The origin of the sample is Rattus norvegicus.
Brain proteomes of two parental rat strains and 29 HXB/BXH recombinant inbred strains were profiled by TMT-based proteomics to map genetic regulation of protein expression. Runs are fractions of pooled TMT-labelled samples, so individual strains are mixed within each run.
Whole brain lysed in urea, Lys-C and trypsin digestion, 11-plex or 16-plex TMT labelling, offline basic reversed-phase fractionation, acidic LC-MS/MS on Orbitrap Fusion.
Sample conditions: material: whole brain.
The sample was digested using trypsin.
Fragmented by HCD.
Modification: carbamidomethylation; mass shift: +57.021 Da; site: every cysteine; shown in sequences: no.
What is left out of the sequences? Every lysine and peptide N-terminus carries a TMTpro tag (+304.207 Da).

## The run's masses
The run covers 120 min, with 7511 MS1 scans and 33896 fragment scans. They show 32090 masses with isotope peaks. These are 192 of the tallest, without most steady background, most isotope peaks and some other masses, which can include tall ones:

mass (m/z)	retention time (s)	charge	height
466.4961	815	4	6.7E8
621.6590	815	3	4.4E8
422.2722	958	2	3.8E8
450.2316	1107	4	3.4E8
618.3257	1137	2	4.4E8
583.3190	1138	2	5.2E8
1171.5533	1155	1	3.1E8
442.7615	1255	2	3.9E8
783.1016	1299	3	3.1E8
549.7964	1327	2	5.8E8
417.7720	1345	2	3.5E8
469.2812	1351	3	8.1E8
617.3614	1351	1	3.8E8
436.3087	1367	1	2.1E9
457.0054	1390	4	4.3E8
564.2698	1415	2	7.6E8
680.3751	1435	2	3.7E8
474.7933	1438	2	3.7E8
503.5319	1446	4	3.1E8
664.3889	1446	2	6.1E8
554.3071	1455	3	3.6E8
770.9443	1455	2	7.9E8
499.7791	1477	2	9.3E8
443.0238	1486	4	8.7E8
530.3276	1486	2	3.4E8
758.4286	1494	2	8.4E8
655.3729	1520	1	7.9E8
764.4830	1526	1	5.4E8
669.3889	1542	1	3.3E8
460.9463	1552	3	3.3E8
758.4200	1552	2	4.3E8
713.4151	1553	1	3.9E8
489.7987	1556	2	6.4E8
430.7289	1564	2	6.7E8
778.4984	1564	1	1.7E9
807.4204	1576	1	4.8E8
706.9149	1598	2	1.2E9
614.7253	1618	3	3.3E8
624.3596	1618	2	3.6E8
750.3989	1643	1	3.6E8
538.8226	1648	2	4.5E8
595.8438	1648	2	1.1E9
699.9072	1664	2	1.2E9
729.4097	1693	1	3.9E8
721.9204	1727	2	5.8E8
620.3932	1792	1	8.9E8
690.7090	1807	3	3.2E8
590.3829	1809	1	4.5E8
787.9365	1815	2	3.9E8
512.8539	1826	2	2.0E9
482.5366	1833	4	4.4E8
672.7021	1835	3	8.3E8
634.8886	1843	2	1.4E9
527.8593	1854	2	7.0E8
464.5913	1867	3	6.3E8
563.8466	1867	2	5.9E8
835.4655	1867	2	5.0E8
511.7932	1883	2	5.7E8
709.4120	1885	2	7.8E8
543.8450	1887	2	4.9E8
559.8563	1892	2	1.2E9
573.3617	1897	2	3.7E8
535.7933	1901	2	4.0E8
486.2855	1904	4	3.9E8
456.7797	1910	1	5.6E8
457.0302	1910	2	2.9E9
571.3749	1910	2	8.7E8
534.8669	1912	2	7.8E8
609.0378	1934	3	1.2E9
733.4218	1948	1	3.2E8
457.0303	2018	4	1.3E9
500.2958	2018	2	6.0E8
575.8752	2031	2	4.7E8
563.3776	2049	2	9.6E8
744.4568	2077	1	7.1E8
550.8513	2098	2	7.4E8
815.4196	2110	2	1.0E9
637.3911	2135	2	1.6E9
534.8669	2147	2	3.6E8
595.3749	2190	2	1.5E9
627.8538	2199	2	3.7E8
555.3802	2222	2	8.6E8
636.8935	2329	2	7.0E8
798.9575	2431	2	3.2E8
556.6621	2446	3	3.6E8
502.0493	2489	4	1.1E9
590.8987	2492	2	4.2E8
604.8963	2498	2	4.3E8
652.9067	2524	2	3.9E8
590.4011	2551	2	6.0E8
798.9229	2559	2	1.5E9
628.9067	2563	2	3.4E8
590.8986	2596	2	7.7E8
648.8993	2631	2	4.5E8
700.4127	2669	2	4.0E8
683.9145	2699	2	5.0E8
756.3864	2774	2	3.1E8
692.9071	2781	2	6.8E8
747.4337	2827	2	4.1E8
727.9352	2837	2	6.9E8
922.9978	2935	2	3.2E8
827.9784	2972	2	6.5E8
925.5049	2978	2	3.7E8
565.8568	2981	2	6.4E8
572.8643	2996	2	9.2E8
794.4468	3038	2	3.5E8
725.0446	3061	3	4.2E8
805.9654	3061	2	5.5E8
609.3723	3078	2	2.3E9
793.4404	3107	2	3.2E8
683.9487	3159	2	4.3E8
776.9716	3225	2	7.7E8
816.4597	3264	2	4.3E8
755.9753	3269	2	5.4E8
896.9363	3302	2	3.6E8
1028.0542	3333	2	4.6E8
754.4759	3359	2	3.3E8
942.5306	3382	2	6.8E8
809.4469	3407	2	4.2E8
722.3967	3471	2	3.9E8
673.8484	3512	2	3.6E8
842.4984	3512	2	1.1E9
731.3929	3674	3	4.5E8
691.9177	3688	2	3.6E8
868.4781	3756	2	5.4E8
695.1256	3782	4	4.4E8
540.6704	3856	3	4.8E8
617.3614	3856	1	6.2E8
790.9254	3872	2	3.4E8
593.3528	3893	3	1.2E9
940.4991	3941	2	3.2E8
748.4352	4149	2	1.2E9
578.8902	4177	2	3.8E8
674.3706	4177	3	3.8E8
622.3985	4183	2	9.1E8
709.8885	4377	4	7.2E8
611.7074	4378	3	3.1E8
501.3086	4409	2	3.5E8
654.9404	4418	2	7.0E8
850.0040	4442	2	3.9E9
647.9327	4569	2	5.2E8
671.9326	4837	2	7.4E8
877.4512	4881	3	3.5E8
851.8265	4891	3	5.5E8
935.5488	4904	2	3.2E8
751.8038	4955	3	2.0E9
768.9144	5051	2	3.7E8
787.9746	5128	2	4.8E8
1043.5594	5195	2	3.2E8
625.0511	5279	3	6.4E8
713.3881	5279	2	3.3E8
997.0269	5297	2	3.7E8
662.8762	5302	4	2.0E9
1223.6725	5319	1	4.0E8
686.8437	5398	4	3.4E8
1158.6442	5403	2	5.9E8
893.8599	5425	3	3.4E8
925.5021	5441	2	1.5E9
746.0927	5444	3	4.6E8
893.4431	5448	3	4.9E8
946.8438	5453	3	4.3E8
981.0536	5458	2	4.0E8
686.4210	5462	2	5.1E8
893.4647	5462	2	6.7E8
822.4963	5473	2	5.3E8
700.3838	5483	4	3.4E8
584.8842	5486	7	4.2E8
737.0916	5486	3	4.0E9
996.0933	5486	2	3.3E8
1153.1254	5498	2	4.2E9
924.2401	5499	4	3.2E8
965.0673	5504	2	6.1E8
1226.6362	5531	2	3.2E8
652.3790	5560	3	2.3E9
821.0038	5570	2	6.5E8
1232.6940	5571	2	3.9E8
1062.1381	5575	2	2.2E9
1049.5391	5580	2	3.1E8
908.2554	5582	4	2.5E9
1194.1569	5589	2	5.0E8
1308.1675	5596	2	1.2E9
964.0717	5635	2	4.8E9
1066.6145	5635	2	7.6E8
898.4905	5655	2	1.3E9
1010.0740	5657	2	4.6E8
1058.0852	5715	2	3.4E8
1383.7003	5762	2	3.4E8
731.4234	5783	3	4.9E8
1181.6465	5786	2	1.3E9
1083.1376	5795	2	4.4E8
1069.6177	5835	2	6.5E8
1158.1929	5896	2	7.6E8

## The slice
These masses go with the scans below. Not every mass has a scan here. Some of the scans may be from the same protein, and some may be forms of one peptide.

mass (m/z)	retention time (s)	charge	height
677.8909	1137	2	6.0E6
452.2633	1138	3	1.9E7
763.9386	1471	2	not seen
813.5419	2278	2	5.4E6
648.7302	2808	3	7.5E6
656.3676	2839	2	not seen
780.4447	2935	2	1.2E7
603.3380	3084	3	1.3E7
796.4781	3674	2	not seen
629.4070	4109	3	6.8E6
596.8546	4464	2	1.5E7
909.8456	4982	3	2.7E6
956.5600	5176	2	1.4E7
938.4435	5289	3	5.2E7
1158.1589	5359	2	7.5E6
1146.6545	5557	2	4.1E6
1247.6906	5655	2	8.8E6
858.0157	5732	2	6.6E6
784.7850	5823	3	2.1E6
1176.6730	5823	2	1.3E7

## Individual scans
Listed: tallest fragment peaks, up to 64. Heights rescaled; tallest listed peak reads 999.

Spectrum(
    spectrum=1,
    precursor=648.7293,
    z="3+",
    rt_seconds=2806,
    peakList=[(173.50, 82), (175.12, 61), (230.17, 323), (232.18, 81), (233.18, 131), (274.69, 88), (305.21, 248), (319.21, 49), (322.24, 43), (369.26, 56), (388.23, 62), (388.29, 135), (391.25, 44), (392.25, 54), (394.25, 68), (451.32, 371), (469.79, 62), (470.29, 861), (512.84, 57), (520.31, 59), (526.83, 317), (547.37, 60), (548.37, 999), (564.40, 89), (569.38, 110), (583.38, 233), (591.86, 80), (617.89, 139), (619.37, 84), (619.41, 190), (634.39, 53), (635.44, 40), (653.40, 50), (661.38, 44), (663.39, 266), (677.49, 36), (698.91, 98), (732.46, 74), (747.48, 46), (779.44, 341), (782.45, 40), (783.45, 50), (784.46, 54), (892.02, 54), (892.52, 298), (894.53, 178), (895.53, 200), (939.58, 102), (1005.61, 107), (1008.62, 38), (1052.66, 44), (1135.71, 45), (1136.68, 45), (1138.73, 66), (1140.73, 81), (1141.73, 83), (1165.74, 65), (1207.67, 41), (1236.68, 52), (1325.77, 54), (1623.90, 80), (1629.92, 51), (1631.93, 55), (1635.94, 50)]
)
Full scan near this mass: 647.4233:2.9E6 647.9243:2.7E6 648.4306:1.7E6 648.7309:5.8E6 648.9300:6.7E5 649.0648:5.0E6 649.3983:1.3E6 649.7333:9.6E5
Explained peaks: 274.69 is y2(2+) | 305.21 is cleaved tag | 369.26 is b1(2+) | 451.32 is y1 | 470.29 is b3(2+) | 526.83 is b4(2+) | 548.37 is y2 | 583.38 is b5(2+) | 619.41 is y3 | 663.39 is b6(2+) | 698.91 is b7(2+) | 779.44 is y4 | 892.52 is y5 | 939.58 is b3 | 1005.61 is y6 | 1052.66 is b4 | 1165.74 is b5 | 1207.67 is y8 | 1325.77 is b6
Top hit: KSDLICAPK 99%
Protein: Coronin (Coro1c, A6J220)

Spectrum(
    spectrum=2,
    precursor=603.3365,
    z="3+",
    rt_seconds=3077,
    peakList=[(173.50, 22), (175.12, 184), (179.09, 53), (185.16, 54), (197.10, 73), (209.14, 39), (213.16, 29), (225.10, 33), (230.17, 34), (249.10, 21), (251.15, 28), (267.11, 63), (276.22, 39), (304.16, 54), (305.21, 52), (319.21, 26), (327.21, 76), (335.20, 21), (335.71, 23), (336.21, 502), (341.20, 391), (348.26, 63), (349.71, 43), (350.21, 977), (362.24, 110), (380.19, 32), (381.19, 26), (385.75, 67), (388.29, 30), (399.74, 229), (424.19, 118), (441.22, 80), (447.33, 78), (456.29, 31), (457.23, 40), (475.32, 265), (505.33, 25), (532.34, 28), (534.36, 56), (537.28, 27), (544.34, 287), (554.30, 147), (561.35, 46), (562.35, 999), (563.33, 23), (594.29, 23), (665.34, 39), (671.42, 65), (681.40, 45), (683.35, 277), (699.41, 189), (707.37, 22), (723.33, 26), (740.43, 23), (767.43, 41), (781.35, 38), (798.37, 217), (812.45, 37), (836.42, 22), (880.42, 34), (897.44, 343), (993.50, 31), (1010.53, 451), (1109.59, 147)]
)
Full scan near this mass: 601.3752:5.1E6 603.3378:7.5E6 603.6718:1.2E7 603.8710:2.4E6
Explained peaks: 175.12 is y1 | 185.16 is int(VI-28) | 197.10 is int(SH-28) | 213.16 is int(VI) | 225.10 is int(SH) | 249.10 is int(HE-18) | 251.15 is int(IH) | 267.11 is int(HE) | 304.16 is y2 | 305.21 is cleaved tag | 341.20 is b4-18(2+) | 350.21 is b4(2+) | 362.24 is b1 | 380.19 is int(EIH) | 399.74 is b5(2+) | 424.19 is y3-17 | 441.22 is y3 | 447.33 is a2 | 456.29 is b6(2+) | 457.23 is int(IVDE) | 475.32 is b2 | 534.36 is a3 | 537.28 is y4-17 | 544.34 is b3-18 | 554.30 is y4 | 562.35 is b3 | 563.33 is b8(2+) | 665.34 is y5-18 | 671.42 is a4 | 681.40 is b4-18 | 683.35 is y5 | 699.41 is b4 | 781.35 is y6-17 | 798.37 is y6 | 880.42 is y7-17 | 897.44 is y7 | 993.50 is y8-17 | 1010.53 is y8 | 1109.59 is y9
Top hit: GISHVIVDEIHER 99%
Protein: ATP-dependent RNA helicase A (Dhx9, A0A8I6ABZ7)

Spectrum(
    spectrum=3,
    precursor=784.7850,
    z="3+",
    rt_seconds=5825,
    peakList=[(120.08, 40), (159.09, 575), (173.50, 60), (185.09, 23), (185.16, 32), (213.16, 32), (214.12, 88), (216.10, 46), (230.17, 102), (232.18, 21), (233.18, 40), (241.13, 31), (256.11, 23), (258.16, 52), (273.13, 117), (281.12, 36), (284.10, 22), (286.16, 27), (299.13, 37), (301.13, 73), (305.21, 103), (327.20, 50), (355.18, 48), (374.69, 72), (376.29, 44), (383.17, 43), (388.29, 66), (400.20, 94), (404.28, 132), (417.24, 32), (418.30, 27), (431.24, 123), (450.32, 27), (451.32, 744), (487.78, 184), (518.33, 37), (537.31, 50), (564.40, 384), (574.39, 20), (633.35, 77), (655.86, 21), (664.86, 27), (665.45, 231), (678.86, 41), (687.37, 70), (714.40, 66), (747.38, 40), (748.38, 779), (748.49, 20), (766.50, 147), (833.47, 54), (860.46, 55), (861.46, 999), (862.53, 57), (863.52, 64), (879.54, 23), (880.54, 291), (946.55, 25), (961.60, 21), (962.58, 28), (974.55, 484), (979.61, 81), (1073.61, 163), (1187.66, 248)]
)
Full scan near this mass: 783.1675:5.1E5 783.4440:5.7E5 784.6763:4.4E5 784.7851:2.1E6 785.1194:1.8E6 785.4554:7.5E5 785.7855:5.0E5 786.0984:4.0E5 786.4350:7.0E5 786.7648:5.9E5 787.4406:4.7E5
Explained peaks: 159.09 is imm W | 185.16 is int(IV-28) | 213.16 is int(IV) | 214.12 is int(VN) | 216.10 is int(NT) | 258.16 is int(WV-28) | 273.13 is int(NW-28) | 286.16 is int(WV) | 301.13 is int(NW) | 305.21 is cleaved tag | 327.20 is int(IVN) | 376.29 is a1 | 400.20 is int(VNW) | 404.28 is b1 | 451.32 is y1 | 518.33 is b2 | 564.40 is y2 | 633.35 is b3 | 665.45 is y3 | 748.38 is b4 | 748.49 is y4-18 | 766.50 is y4 | 833.47 is a5 | 861.46 is b5 | 862.53 is y5-18 | 863.52 is y5-17 | 880.54 is y5 | 946.55 is a6 | 961.60 is y6-18 | 962.58 is y6-17 | 974.55 is b6 | 979.61 is y6 | 1073.61 is b7 | 1187.66 is b8
Top hit: VNDDIIVNWVNTTLK 99%
Protein: Lymphocyte cytosolic protein 1 (Lcp1, A0A8I6G984)

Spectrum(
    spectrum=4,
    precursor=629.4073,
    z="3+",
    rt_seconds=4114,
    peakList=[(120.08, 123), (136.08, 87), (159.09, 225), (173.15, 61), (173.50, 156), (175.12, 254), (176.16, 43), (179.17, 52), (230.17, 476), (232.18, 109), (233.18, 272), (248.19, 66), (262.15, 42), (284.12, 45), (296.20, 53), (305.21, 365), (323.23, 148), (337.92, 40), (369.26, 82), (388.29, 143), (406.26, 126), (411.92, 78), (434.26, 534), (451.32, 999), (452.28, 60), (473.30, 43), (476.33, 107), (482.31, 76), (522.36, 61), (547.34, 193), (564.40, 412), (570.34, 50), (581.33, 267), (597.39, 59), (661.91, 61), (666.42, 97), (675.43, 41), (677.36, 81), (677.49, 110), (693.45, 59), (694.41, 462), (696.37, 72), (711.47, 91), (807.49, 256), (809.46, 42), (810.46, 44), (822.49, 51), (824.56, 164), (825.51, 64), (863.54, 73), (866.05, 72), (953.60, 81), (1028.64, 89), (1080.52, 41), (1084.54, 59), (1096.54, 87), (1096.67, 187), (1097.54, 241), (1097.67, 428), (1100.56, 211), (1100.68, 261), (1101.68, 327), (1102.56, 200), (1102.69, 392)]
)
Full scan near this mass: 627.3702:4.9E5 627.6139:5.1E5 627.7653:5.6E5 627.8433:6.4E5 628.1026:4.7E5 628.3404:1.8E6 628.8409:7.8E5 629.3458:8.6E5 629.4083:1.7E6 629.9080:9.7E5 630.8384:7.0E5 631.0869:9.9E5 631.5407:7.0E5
Explained peaks: 305.21 is cleaved tag | 369.26 is b1(2+) | 451.32 is y1 | 476.33 is b3(2+) | 564.40 is y2 | 597.39 is b5(2+) | 661.91 is b6(2+) | 675.43 is y3-18 | 693.45 is y3 | 822.49 is y4
Top hit: KLTIEELK 99%
Protein: Organic anion transporter 3 (Slc22a8, Q9R1U7)

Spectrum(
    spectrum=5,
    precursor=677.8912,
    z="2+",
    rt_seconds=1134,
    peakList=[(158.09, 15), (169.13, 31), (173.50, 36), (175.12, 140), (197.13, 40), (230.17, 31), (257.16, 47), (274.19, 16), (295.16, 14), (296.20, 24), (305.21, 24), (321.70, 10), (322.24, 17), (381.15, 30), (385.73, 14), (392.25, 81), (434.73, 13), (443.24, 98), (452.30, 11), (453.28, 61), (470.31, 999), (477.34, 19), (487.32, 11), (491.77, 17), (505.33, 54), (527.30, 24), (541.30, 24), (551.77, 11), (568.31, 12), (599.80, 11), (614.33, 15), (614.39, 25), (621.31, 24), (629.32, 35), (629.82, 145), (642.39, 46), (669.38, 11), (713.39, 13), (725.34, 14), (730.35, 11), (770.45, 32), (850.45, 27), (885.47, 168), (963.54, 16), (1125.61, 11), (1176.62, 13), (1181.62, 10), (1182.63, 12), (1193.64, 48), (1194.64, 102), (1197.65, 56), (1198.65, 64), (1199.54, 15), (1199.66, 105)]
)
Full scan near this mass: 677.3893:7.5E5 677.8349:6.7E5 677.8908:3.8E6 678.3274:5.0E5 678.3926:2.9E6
Explained peaks: 158.09 is y1-17 | 169.13 is int(PV-28) | 175.12 is y1 | 197.13 is int(PV) | 257.16 is y2-17 | 274.19 is y2 | 296.20 is int(PVV) | 305.21 is cleaved tag | 381.15 is int(HQD) | 385.73 is b4(2+) | 392.25 is b1 | 434.73 is b5-17(2+) | 443.24 is b5(2+) | 452.30 is y4-18 | 453.28 is y4-17 | 470.31 is y4 | 477.34 is a2 | 487.32 is b2-18 | 491.77 is b6(2+) | 505.33 is b2 | 541.30 is b7(2+) | 568.31 is y5-17 | 614.39 is a3 | 642.39 is b3 | 669.38 is precursor-17(2+) | 713.39 is y6 | 770.45 is b4 | 850.45 is y7 | 885.47 is b5 | 963.54 is y8
Top hit: SLHQDPVVR 99%
Protein: Heat shock protein 105 kDa (Hsph1, Q66HA8)

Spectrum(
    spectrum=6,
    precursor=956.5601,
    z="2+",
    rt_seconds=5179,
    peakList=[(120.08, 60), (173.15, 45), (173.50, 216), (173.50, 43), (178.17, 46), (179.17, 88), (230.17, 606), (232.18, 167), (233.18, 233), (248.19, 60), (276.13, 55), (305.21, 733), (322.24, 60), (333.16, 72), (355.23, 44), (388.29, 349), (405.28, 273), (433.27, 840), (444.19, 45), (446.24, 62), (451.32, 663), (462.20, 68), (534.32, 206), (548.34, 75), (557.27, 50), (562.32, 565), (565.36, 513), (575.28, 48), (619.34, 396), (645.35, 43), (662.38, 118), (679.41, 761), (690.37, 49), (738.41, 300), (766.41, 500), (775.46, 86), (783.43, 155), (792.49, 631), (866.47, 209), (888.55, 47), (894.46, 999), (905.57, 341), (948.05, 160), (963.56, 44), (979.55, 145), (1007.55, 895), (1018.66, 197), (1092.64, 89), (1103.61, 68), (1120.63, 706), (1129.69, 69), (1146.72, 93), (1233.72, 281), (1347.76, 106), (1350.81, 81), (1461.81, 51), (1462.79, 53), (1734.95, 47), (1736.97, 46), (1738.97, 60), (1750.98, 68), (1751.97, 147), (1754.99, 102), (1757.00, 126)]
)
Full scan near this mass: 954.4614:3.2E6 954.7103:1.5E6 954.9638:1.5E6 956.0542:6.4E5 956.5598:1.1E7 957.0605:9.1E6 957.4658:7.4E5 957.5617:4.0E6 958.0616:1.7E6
Explained peaks: 120.08 is imm F | 276.13 is int(FQ) | 305.21 is cleaved tag | 333.16 is int(GFQ) | 355.23 is int(QLL) | 405.28 is a1 | 433.27 is b1 | 446.24 is int(GFQL) | 451.32 is y1 | 462.20 is int(EGFQ) | 534.32 is a2 | 548.34 is y2-17 | 562.32 is b2 | 565.36 is y2 | 619.34 is b3 | 662.38 is y3-17 | 679.41 is y3 | 738.41 is a4 | 766.41 is b4 | 775.46 is y4-17 | 792.49 is y4 | 866.47 is a5 | 888.55 is y5-17 | 894.46 is b5 | 905.57 is y5 | 948.05 is precursor-17(2+) | 979.55 is a6 | 1007.55 is b6 | 1018.66 is y6 | 1092.64 is a7 | 1103.61 is b7-17 | 1120.63 is b7 | 1129.69 is y7-17 | 1146.72 is y7 | 1233.72 is b8 | 1347.76 is b9 | 1350.81 is y9 | 1461.81 is b10
Top hit: QEGFQLLLNNK 99%
Protein: Regulator of microtubule dynamics protein 3 (Rmdn3, Q66H15)

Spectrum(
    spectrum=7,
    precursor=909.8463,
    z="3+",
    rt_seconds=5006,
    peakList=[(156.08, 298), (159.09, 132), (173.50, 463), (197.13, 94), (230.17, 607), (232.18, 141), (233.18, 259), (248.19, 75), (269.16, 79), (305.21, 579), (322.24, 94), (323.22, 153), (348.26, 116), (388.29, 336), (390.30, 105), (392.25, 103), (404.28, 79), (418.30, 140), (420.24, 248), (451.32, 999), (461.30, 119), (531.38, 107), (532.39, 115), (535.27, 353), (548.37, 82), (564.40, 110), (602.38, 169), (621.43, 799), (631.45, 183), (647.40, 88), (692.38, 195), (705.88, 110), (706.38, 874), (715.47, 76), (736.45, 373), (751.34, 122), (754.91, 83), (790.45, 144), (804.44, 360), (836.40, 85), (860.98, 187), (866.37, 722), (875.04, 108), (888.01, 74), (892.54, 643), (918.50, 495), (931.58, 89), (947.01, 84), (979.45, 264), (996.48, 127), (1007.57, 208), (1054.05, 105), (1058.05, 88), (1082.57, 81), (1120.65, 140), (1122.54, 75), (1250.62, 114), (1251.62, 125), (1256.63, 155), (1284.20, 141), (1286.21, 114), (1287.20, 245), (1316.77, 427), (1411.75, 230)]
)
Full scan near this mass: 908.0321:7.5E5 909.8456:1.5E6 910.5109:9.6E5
Explained peaks: 197.13 is int(PV) | 305.21 is cleaved tag | 392.25 is a1 | 420.24 is b1 | 451.32 is y1 | 535.27 is b2 | 564.40 is y2 | 621.43 is y3 | 706.38 is b7(2+) | 736.45 is y4 | 751.34 is b4 | 754.91 is b8(2+) | 804.44 is b9(2+) | 860.98 is b10(2+) | 866.37 is b5 | 875.04 is y11(2+) | 892.54 is y6 | 918.50 is b11(2+) | 931.58 is y12(2+) | 947.01 is b12(2+) | 979.45 is b6 | 1007.57 is y7 | 1054.05 is b14(2+) | 1082.57 is b15(2+) | 1120.65 is y8 | 1316.77 is y10 | 1411.75 is b7
Top hit: DDSEDLKPVIDGVDGIK 99%
Protein: Protein kinase C zeta type (Prkcz, P09217)

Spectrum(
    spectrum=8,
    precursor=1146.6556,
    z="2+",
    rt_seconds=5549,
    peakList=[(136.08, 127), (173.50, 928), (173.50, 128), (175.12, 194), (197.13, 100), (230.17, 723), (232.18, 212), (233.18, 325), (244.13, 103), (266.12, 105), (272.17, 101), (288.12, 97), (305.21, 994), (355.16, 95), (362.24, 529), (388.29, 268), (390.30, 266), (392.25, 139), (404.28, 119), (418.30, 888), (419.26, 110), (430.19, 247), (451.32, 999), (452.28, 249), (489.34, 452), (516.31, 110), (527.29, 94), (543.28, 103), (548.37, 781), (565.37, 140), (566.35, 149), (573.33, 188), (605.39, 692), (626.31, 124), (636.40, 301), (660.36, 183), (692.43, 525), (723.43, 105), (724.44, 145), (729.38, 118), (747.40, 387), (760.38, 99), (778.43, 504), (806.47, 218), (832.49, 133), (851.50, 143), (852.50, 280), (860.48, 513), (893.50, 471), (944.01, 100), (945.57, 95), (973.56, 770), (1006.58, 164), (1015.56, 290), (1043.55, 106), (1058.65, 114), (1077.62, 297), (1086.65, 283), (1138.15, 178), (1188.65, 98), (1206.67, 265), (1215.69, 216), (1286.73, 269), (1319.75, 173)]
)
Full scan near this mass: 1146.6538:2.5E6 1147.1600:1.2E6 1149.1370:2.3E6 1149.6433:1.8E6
Explained peaks: 305.21 is cleaved tag | 362.24 is b1 | 451.32 is y1 | 516.31 is b3 | 548.37 is y2 | 573.33 is b4 | 605.39 is y3 | 660.36 is b5 | 692.43 is y4 | 729.38 is b6-18 | 747.40 is b6 | 806.47 is y5 | 832.49 is a7 | 851.50 is y14-18(2+) | 860.48 is b7 | 893.50 is y6 | 945.57 is a8 | 973.56 is b8 | 1006.58 is y7 | 1058.65 is a9 | 1077.62 is y8 | 1086.65 is b9 | 1138.15 is precursor-17(2+) | 1188.65 is y9-18 | 1206.67 is y9 | 1215.69 is b10 | 1286.73 is b11 | 1319.75 is y10
Top hit: GPGGSSLLIEALSNSGPK 99%
Protein: Translational activator of cytochrome c oxidase 1 (Taco1, B2RYT9)

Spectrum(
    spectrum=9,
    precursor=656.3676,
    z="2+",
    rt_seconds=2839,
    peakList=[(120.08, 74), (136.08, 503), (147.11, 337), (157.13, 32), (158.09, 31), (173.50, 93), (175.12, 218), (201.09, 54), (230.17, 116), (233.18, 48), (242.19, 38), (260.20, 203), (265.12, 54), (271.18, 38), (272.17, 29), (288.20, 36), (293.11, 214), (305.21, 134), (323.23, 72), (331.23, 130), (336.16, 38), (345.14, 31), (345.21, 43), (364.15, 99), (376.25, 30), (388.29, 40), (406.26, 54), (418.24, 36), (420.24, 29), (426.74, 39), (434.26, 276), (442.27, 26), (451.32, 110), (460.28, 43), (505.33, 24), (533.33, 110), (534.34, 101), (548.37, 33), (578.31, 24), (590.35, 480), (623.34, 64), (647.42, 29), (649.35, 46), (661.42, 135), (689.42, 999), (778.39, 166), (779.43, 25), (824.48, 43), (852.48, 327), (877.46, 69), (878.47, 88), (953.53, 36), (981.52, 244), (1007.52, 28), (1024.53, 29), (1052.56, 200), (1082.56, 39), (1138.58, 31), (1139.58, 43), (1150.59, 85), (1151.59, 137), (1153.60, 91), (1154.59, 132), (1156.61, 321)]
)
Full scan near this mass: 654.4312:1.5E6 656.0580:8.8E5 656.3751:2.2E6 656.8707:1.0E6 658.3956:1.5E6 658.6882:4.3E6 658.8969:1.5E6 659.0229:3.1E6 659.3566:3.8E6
Explained peaks: 120.08 is imm F | 158.09 is y1-17 | 175.12 is y1 | 271.18 is y2-17 | 288.20 is y2 | 305.21 is cleaved tag | 406.26 is a1 | 418.24 is y3-17 | 434.26 is b1 | 534.34 is y4 | 578.31 is b3 | 649.35 is b4 | 778.39 is b5 | 877.46 is b6 | 878.47 is y8 | 1024.53 is b7
Top hit: ESGAEVFLR 99%
Protein: Renalase (Rnls, Q5U2W9)

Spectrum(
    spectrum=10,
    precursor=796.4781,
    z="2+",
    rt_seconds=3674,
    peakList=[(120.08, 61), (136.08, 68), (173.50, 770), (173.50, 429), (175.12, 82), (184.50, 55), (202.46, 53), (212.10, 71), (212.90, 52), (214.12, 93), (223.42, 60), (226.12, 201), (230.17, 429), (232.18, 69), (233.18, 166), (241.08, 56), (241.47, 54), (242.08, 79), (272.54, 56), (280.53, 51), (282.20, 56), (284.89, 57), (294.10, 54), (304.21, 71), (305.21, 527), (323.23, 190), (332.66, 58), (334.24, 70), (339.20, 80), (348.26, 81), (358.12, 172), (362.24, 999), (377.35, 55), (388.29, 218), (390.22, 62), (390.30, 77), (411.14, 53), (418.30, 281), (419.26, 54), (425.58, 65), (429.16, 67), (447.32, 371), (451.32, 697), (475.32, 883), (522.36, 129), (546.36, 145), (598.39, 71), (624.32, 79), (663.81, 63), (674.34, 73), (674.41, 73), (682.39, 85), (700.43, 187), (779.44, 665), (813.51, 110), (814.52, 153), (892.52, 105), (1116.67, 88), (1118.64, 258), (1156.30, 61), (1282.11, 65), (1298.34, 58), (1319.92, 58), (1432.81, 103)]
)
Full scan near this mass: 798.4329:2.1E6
Explained peaks: 226.12 is int(PQ) | 305.21 is cleaved tag | 334.24 is a1 | 339.20 is int(IPQ) | 362.24 is b1 | 390.22 is y4(2+) | 447.32 is a2 | 451.32 is y1 | 475.32 is b2 | 522.36 is y2 | 682.39 is y3 | 700.43 is b4 | 779.44 is y4 | 813.51 is b5 | 892.52 is y5
Top hit: GIPQLPCAK 99%
Protein: E3 ubiquitin-protein ligase SH3RF1 (Sh3rf1, Q71F54)

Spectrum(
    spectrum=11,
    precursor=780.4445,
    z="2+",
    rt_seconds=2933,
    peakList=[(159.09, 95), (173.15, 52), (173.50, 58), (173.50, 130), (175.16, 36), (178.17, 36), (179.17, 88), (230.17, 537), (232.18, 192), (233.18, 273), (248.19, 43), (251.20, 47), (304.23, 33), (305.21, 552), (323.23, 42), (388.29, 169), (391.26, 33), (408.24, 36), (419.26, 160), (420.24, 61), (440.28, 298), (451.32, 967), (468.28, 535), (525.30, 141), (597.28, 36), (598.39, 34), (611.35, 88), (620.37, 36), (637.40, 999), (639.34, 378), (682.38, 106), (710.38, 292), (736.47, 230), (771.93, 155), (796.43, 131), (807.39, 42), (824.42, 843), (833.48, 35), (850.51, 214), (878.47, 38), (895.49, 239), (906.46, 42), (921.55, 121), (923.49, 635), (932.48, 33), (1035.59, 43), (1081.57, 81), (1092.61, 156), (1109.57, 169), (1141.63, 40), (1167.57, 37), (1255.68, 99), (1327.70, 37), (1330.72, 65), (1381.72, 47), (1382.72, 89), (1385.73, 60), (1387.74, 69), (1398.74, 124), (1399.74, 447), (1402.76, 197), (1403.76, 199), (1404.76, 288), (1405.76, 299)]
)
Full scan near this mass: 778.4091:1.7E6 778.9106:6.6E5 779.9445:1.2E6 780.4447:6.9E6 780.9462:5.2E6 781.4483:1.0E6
Explained peaks: 159.09 is imm W | 305.21 is cleaved tag | 440.28 is a1 | 451.32 is y1 | 468.28 is b1 | 525.30 is b2 | 611.35 is a3 | 620.37 is y2-17 | 637.40 is y2 | 639.34 is b3 | 682.38 is a4 | 710.38 is b4 | 736.47 is y3 | 771.93 is precursor-17(2+) | 796.43 is a5 | 807.39 is b5-17 | 824.42 is b5 | 833.48 is y4-17 | 850.51 is y4 | 895.49 is a6 | 906.46 is b6-17 | 921.55 is y5 | 923.49 is b6 | 1035.59 is y6 | 1081.57 is a7 | 1092.61 is y7 | 1109.57 is b7
Top hit: YGNANVWK 99%
Protein: Serine/threonine-protein phosphatase 2A catalytic subunit alpha isoform (Ppp2ca, P63331) (or a close relative)

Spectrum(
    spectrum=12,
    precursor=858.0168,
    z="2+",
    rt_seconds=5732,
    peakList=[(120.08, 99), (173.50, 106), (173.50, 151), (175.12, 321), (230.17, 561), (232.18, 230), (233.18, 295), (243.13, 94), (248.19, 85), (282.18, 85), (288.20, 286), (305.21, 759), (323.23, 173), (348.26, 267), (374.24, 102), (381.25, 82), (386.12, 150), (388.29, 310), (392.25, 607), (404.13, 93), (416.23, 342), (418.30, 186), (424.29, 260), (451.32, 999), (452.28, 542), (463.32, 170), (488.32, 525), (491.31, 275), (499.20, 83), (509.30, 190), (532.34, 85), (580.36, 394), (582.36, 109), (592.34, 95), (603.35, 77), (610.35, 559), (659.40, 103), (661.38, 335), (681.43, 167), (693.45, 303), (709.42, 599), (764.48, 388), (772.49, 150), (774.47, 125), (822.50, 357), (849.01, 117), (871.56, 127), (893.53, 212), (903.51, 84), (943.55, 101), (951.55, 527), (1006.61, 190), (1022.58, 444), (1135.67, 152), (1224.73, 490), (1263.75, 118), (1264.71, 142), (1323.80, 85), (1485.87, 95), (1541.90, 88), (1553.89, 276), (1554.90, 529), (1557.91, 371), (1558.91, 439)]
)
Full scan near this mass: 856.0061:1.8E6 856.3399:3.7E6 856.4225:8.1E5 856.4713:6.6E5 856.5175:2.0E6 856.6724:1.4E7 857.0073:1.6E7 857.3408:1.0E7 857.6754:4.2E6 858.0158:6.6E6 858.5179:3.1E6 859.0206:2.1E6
Explained peaks: 120.08 is imm F | 243.13 is int(LE) | 305.21 is cleaved tag | 424.29 is a1 | 451.32 is y1 | 452.28 is b1 | 509.30 is b2 | 580.36 is y2 | 582.36 is a3 | 592.34 is b3-18 | 610.35 is b3 | 681.43 is a4 | 693.45 is y3 | 709.42 is b4 | 764.48 is y4 | 822.50 is b5 | 849.01 is precursor-18(2+) | 893.53 is y5 | 951.55 is b6 | 1006.61 is y6 | 1022.58 is b7 | 1135.67 is b8 | 1263.75 is y9 | 1264.71 is b9
Top hit: FGTVLEALEK 99%
Protein: Coiled-coil and C2 domain-containing protein 1B (Cc2d1b, Q5FVK6)

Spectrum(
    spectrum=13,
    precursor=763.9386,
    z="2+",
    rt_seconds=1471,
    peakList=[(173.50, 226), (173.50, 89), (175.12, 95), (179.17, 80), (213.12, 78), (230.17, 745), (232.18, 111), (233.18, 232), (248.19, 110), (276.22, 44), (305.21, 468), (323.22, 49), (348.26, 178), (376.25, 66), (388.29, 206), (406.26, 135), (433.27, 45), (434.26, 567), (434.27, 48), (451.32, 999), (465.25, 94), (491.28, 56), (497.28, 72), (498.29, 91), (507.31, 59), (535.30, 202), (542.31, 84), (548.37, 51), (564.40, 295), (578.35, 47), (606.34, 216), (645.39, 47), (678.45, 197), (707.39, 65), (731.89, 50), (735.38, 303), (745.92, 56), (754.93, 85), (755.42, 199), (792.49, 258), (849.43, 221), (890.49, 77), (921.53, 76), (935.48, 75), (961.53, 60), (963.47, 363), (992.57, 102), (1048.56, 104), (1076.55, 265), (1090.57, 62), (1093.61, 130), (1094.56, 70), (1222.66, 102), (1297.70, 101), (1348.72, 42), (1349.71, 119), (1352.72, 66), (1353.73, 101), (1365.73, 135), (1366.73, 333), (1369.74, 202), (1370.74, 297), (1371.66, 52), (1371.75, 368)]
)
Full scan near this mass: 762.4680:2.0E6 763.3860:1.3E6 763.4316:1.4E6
Explained peaks: 305.21 is cleaved tag | 406.26 is a1 | 434.26 is b1 | 451.32 is y1 | 507.31 is a2 | 535.30 is b2 | 564.40 is y2 | 578.35 is a3 | 606.34 is b3 | 678.45 is y3 | 707.39 is a4 | 735.38 is b4 | 754.93 is precursor-18(2+) | 755.42 is precursor-17(2+) | 792.49 is y4 | 849.43 is b5 | 921.53 is y5 | 935.48 is a6 | 963.47 is b6 | 992.57 is y6 | 1048.56 is a7 | 1076.55 is b7 | 1093.61 is y7
Top hit: ETAENNLK 99%
Protein: Heat shock protein 105 kDa (Hsph1, Q66HA8)

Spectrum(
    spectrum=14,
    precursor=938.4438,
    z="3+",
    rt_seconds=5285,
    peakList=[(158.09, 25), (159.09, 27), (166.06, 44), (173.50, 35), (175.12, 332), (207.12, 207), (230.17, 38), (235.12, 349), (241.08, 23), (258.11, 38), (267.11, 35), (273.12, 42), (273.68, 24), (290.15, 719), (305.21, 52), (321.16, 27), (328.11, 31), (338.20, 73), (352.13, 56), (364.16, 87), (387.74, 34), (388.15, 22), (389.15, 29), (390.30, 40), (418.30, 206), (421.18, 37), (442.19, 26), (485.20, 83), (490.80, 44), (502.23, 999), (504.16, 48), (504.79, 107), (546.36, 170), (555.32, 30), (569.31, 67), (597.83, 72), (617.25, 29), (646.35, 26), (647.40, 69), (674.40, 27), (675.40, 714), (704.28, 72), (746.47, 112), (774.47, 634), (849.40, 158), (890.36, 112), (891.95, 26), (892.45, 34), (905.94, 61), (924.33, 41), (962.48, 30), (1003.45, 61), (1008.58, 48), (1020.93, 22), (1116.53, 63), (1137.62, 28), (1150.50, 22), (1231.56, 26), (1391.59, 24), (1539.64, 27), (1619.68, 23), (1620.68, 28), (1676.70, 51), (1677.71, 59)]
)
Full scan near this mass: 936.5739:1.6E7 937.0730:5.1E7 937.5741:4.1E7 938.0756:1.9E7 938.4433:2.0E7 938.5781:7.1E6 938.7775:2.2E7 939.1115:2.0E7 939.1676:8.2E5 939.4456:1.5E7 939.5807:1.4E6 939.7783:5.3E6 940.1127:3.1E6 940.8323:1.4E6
Explained peaks: 158.09 is y1-17 | 159.09 is imm W | 175.12 is y1 | 207.12 is int(PH-28) | 235.12 is int(PH) | 258.11 is int(QE) | 267.11 is int(HE) | 273.12 is y2-17 | 290.15 is y2 | 305.21 is cleaved tag | 328.11 is int(DPD) | 364.16 is int(PHE) | 388.15 is y3-17 | 389.15 is int(CDL) | 390.30 is a1 | 418.30 is b1 | 421.18 is int(PHEG) | 485.20 is y4-17 | 502.23 is y4 | 504.16 is int(PMCD) | 504.79 is b6(2+) | 546.36 is b2 | 569.31 is b7(2+) | 597.83 is b8(2+) | 617.25 is y5 | 646.35 is b9(2+) | 647.40 is a3 | 675.40 is b3 | 704.28 is y6 | 746.47 is a4 | 774.47 is b4 | 849.40 is b12(2+) | 890.36 is y7 | 905.94 is b13(2+) | 962.48 is b14(2+) | 1003.45 is y8 | 1008.58 is b6 | 1116.53 is y9 | 1137.62 is b7 | 1231.56 is y10 | 1391.59 is y11 | 1619.68 is y13 | 1620.68 is y13+i | 1676.70 is y14 | 1677.71 is y14+i
Top hit: LQEVPHEGPMCDLLWSDPDDR 99%
Protein: Serine/threonine-protein phosphatase 2A catalytic subunit alpha isoform (Ppp2ca, P63331) (or a close relative)

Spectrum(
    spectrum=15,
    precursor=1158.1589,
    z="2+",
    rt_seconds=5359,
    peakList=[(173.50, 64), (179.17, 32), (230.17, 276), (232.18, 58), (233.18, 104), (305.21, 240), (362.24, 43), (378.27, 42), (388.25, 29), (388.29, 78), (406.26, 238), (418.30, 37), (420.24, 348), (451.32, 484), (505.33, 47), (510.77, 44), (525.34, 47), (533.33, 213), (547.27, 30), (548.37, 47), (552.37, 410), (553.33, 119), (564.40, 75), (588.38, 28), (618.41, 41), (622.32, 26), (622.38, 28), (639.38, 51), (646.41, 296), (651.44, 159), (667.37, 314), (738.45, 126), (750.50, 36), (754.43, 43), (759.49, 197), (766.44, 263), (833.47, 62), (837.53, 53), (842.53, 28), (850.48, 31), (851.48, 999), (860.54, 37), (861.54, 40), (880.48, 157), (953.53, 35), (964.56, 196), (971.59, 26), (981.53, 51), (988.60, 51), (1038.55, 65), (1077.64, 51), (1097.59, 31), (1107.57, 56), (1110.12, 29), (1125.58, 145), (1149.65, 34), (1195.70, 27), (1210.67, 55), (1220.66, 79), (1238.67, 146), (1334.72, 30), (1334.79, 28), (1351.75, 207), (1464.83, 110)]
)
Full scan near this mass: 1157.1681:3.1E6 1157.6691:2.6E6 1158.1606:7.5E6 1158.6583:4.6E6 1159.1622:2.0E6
Explained peaks: 305.21 is cleaved tag | 378.27 is a1 | 406.26 is b1 | 451.32 is y1 | 525.34 is a2 | 552.37 is y2 | 553.33 is b2 | 639.38 is y9(2+) | 667.37 is b3 | 738.45 is a4 | 754.43 is y4 | 766.44 is b4 | 833.47 is y5-18 | 851.48 is y5 | 880.48 is b5 | 953.53 is a6 | 964.56 is y6 | 981.53 is b6 | 1038.55 is b7 | 1077.64 is y7 | 1097.59 is a8 | 1107.57 is b8-18 | 1125.58 is b8 | 1149.65 is precursor-17(2+) | 1210.67 is a9 | 1220.66 is b9-18 | 1238.67 is b9 | 1334.72 is b10-17 | 1334.79 is y10 | 1351.75 is b10 | 1464.83 is b11
Top hit: TFNVNTGSLLLPSDTK 99%
Protein: X-ray repair cross-complementing protein 6 (G22p1, Q8VIB1)

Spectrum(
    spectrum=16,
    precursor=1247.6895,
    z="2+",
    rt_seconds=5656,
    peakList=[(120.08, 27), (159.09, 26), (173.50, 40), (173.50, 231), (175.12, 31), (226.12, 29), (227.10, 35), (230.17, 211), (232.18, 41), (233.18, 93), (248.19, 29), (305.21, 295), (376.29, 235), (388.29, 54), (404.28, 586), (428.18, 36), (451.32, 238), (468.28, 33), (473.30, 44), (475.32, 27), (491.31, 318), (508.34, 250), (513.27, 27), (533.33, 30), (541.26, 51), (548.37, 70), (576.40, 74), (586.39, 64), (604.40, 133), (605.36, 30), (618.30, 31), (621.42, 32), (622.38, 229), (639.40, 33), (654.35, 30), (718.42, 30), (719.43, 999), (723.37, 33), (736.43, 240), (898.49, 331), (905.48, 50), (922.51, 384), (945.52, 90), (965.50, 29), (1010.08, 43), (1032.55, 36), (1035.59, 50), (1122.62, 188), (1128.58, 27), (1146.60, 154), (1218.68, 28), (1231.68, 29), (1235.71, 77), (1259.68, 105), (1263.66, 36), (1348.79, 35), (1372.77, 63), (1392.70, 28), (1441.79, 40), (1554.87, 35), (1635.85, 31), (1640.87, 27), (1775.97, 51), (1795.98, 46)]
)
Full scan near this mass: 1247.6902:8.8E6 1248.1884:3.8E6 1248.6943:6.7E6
Explained peaks: 159.09 is imm W | 227.10 is int(PE) | 305.21 is cleaved tag | 376.29 is a1 | 404.28 is b1 | 428.18 is int(PESN) | 451.32 is y1 | 473.30 is b2-18 | 491.31 is b2 | 508.34 is y2 | 541.26 is int(PESNI) | 576.40 is a3 | 586.39 is b3-18 | 604.40 is b3 | 605.36 is y3-17 | 622.38 is y3 | 654.35 is int(PESNII) | 719.43 is b4 | 736.43 is y4 | 905.48 is y5-17 | 922.51 is y5 | 945.52 is b6 | 1032.55 is b7 | 1035.59 is y6 | 1122.62 is y7 | 1128.58 is b8-18 | 1146.60 is b8 | 1218.68 is y8-17 | 1231.68 is a9 | 1235.71 is y8 | 1259.68 is b9 | 1348.79 is y9 | 1372.77 is b10 | 1441.79 is b11-18 | 1554.87 is b12-18 | 1775.97 is y13
Top hit: VSIDPESNIISIWNNGK 99%
Protein: DNA topoisomerase 2 (Top2b, A0A8I5Y7L4)

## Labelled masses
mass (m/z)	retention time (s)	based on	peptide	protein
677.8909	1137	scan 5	SLHQDPVVR	Hsph1
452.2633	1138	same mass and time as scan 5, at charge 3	SLHQDPVVR	Hsph1
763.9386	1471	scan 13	ETAENNLK	Hsph1
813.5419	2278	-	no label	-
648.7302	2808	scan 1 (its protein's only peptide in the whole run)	KSDLICAPK	Coro1c (rests on one peptide)
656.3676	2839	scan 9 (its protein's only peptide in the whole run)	ESGAEVFLR	Rnls (rests on one peptide)
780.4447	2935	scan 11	YGNANVWK	Ppp2ca (or a close relative)
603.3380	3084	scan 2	GISHVIVDEIHER	Dhx9
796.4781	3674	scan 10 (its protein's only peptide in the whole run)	GIPQLPCAK	Sh3rf1 (rests on one peptide)
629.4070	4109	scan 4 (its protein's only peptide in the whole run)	KLTIEELK	Slc22a8 (rests on one peptide)
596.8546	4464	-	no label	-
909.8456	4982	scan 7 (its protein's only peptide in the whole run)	DDSEDLKPVIDGVDGIK	Prkcz (rests on one peptide)
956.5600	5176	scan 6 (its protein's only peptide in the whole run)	QEGFQLLLNNK	Rmdn3 (rests on one peptide)
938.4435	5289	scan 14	LQEVPHEGPMCDLLWSDPDDR	Ppp2ca (or a close relative)
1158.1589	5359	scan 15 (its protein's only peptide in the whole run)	TFNVNTGSLLLPSDTK	G22p1 (rests on one peptide)
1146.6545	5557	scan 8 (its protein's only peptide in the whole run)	GPGGSSLLIEALSNSGPK	Taco1 (rests on one peptide)
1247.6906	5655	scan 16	VSIDPESNIISIWNNGK	Top2b
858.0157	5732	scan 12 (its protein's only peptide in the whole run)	FGTVLEALEK	Cc2d1b (rests on one peptide)
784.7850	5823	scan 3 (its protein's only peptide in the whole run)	VNDDIIVNWVNTTLK	Lcp1 (rests on one peptide)
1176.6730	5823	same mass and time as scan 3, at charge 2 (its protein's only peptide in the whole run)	VNDDIIVNWVNTTLK	Lcp1 (rests on one peptide)

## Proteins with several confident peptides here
- Scans 5 and 13: 2 peptides of Heat shock protein 105 kDa (Hsph1, Q66HA8). These scans cover residues 127-134 and 774-782 of its 858 residues.
- Scans 11 and 14: 2 peptides of Serine/threonine-protein phosphatase 2A catalytic subunit alpha isoform (Ppp2ca, P63331). These scans cover residues 137-144 and 186-206 of its 309 residues. Each could also come from a close relative.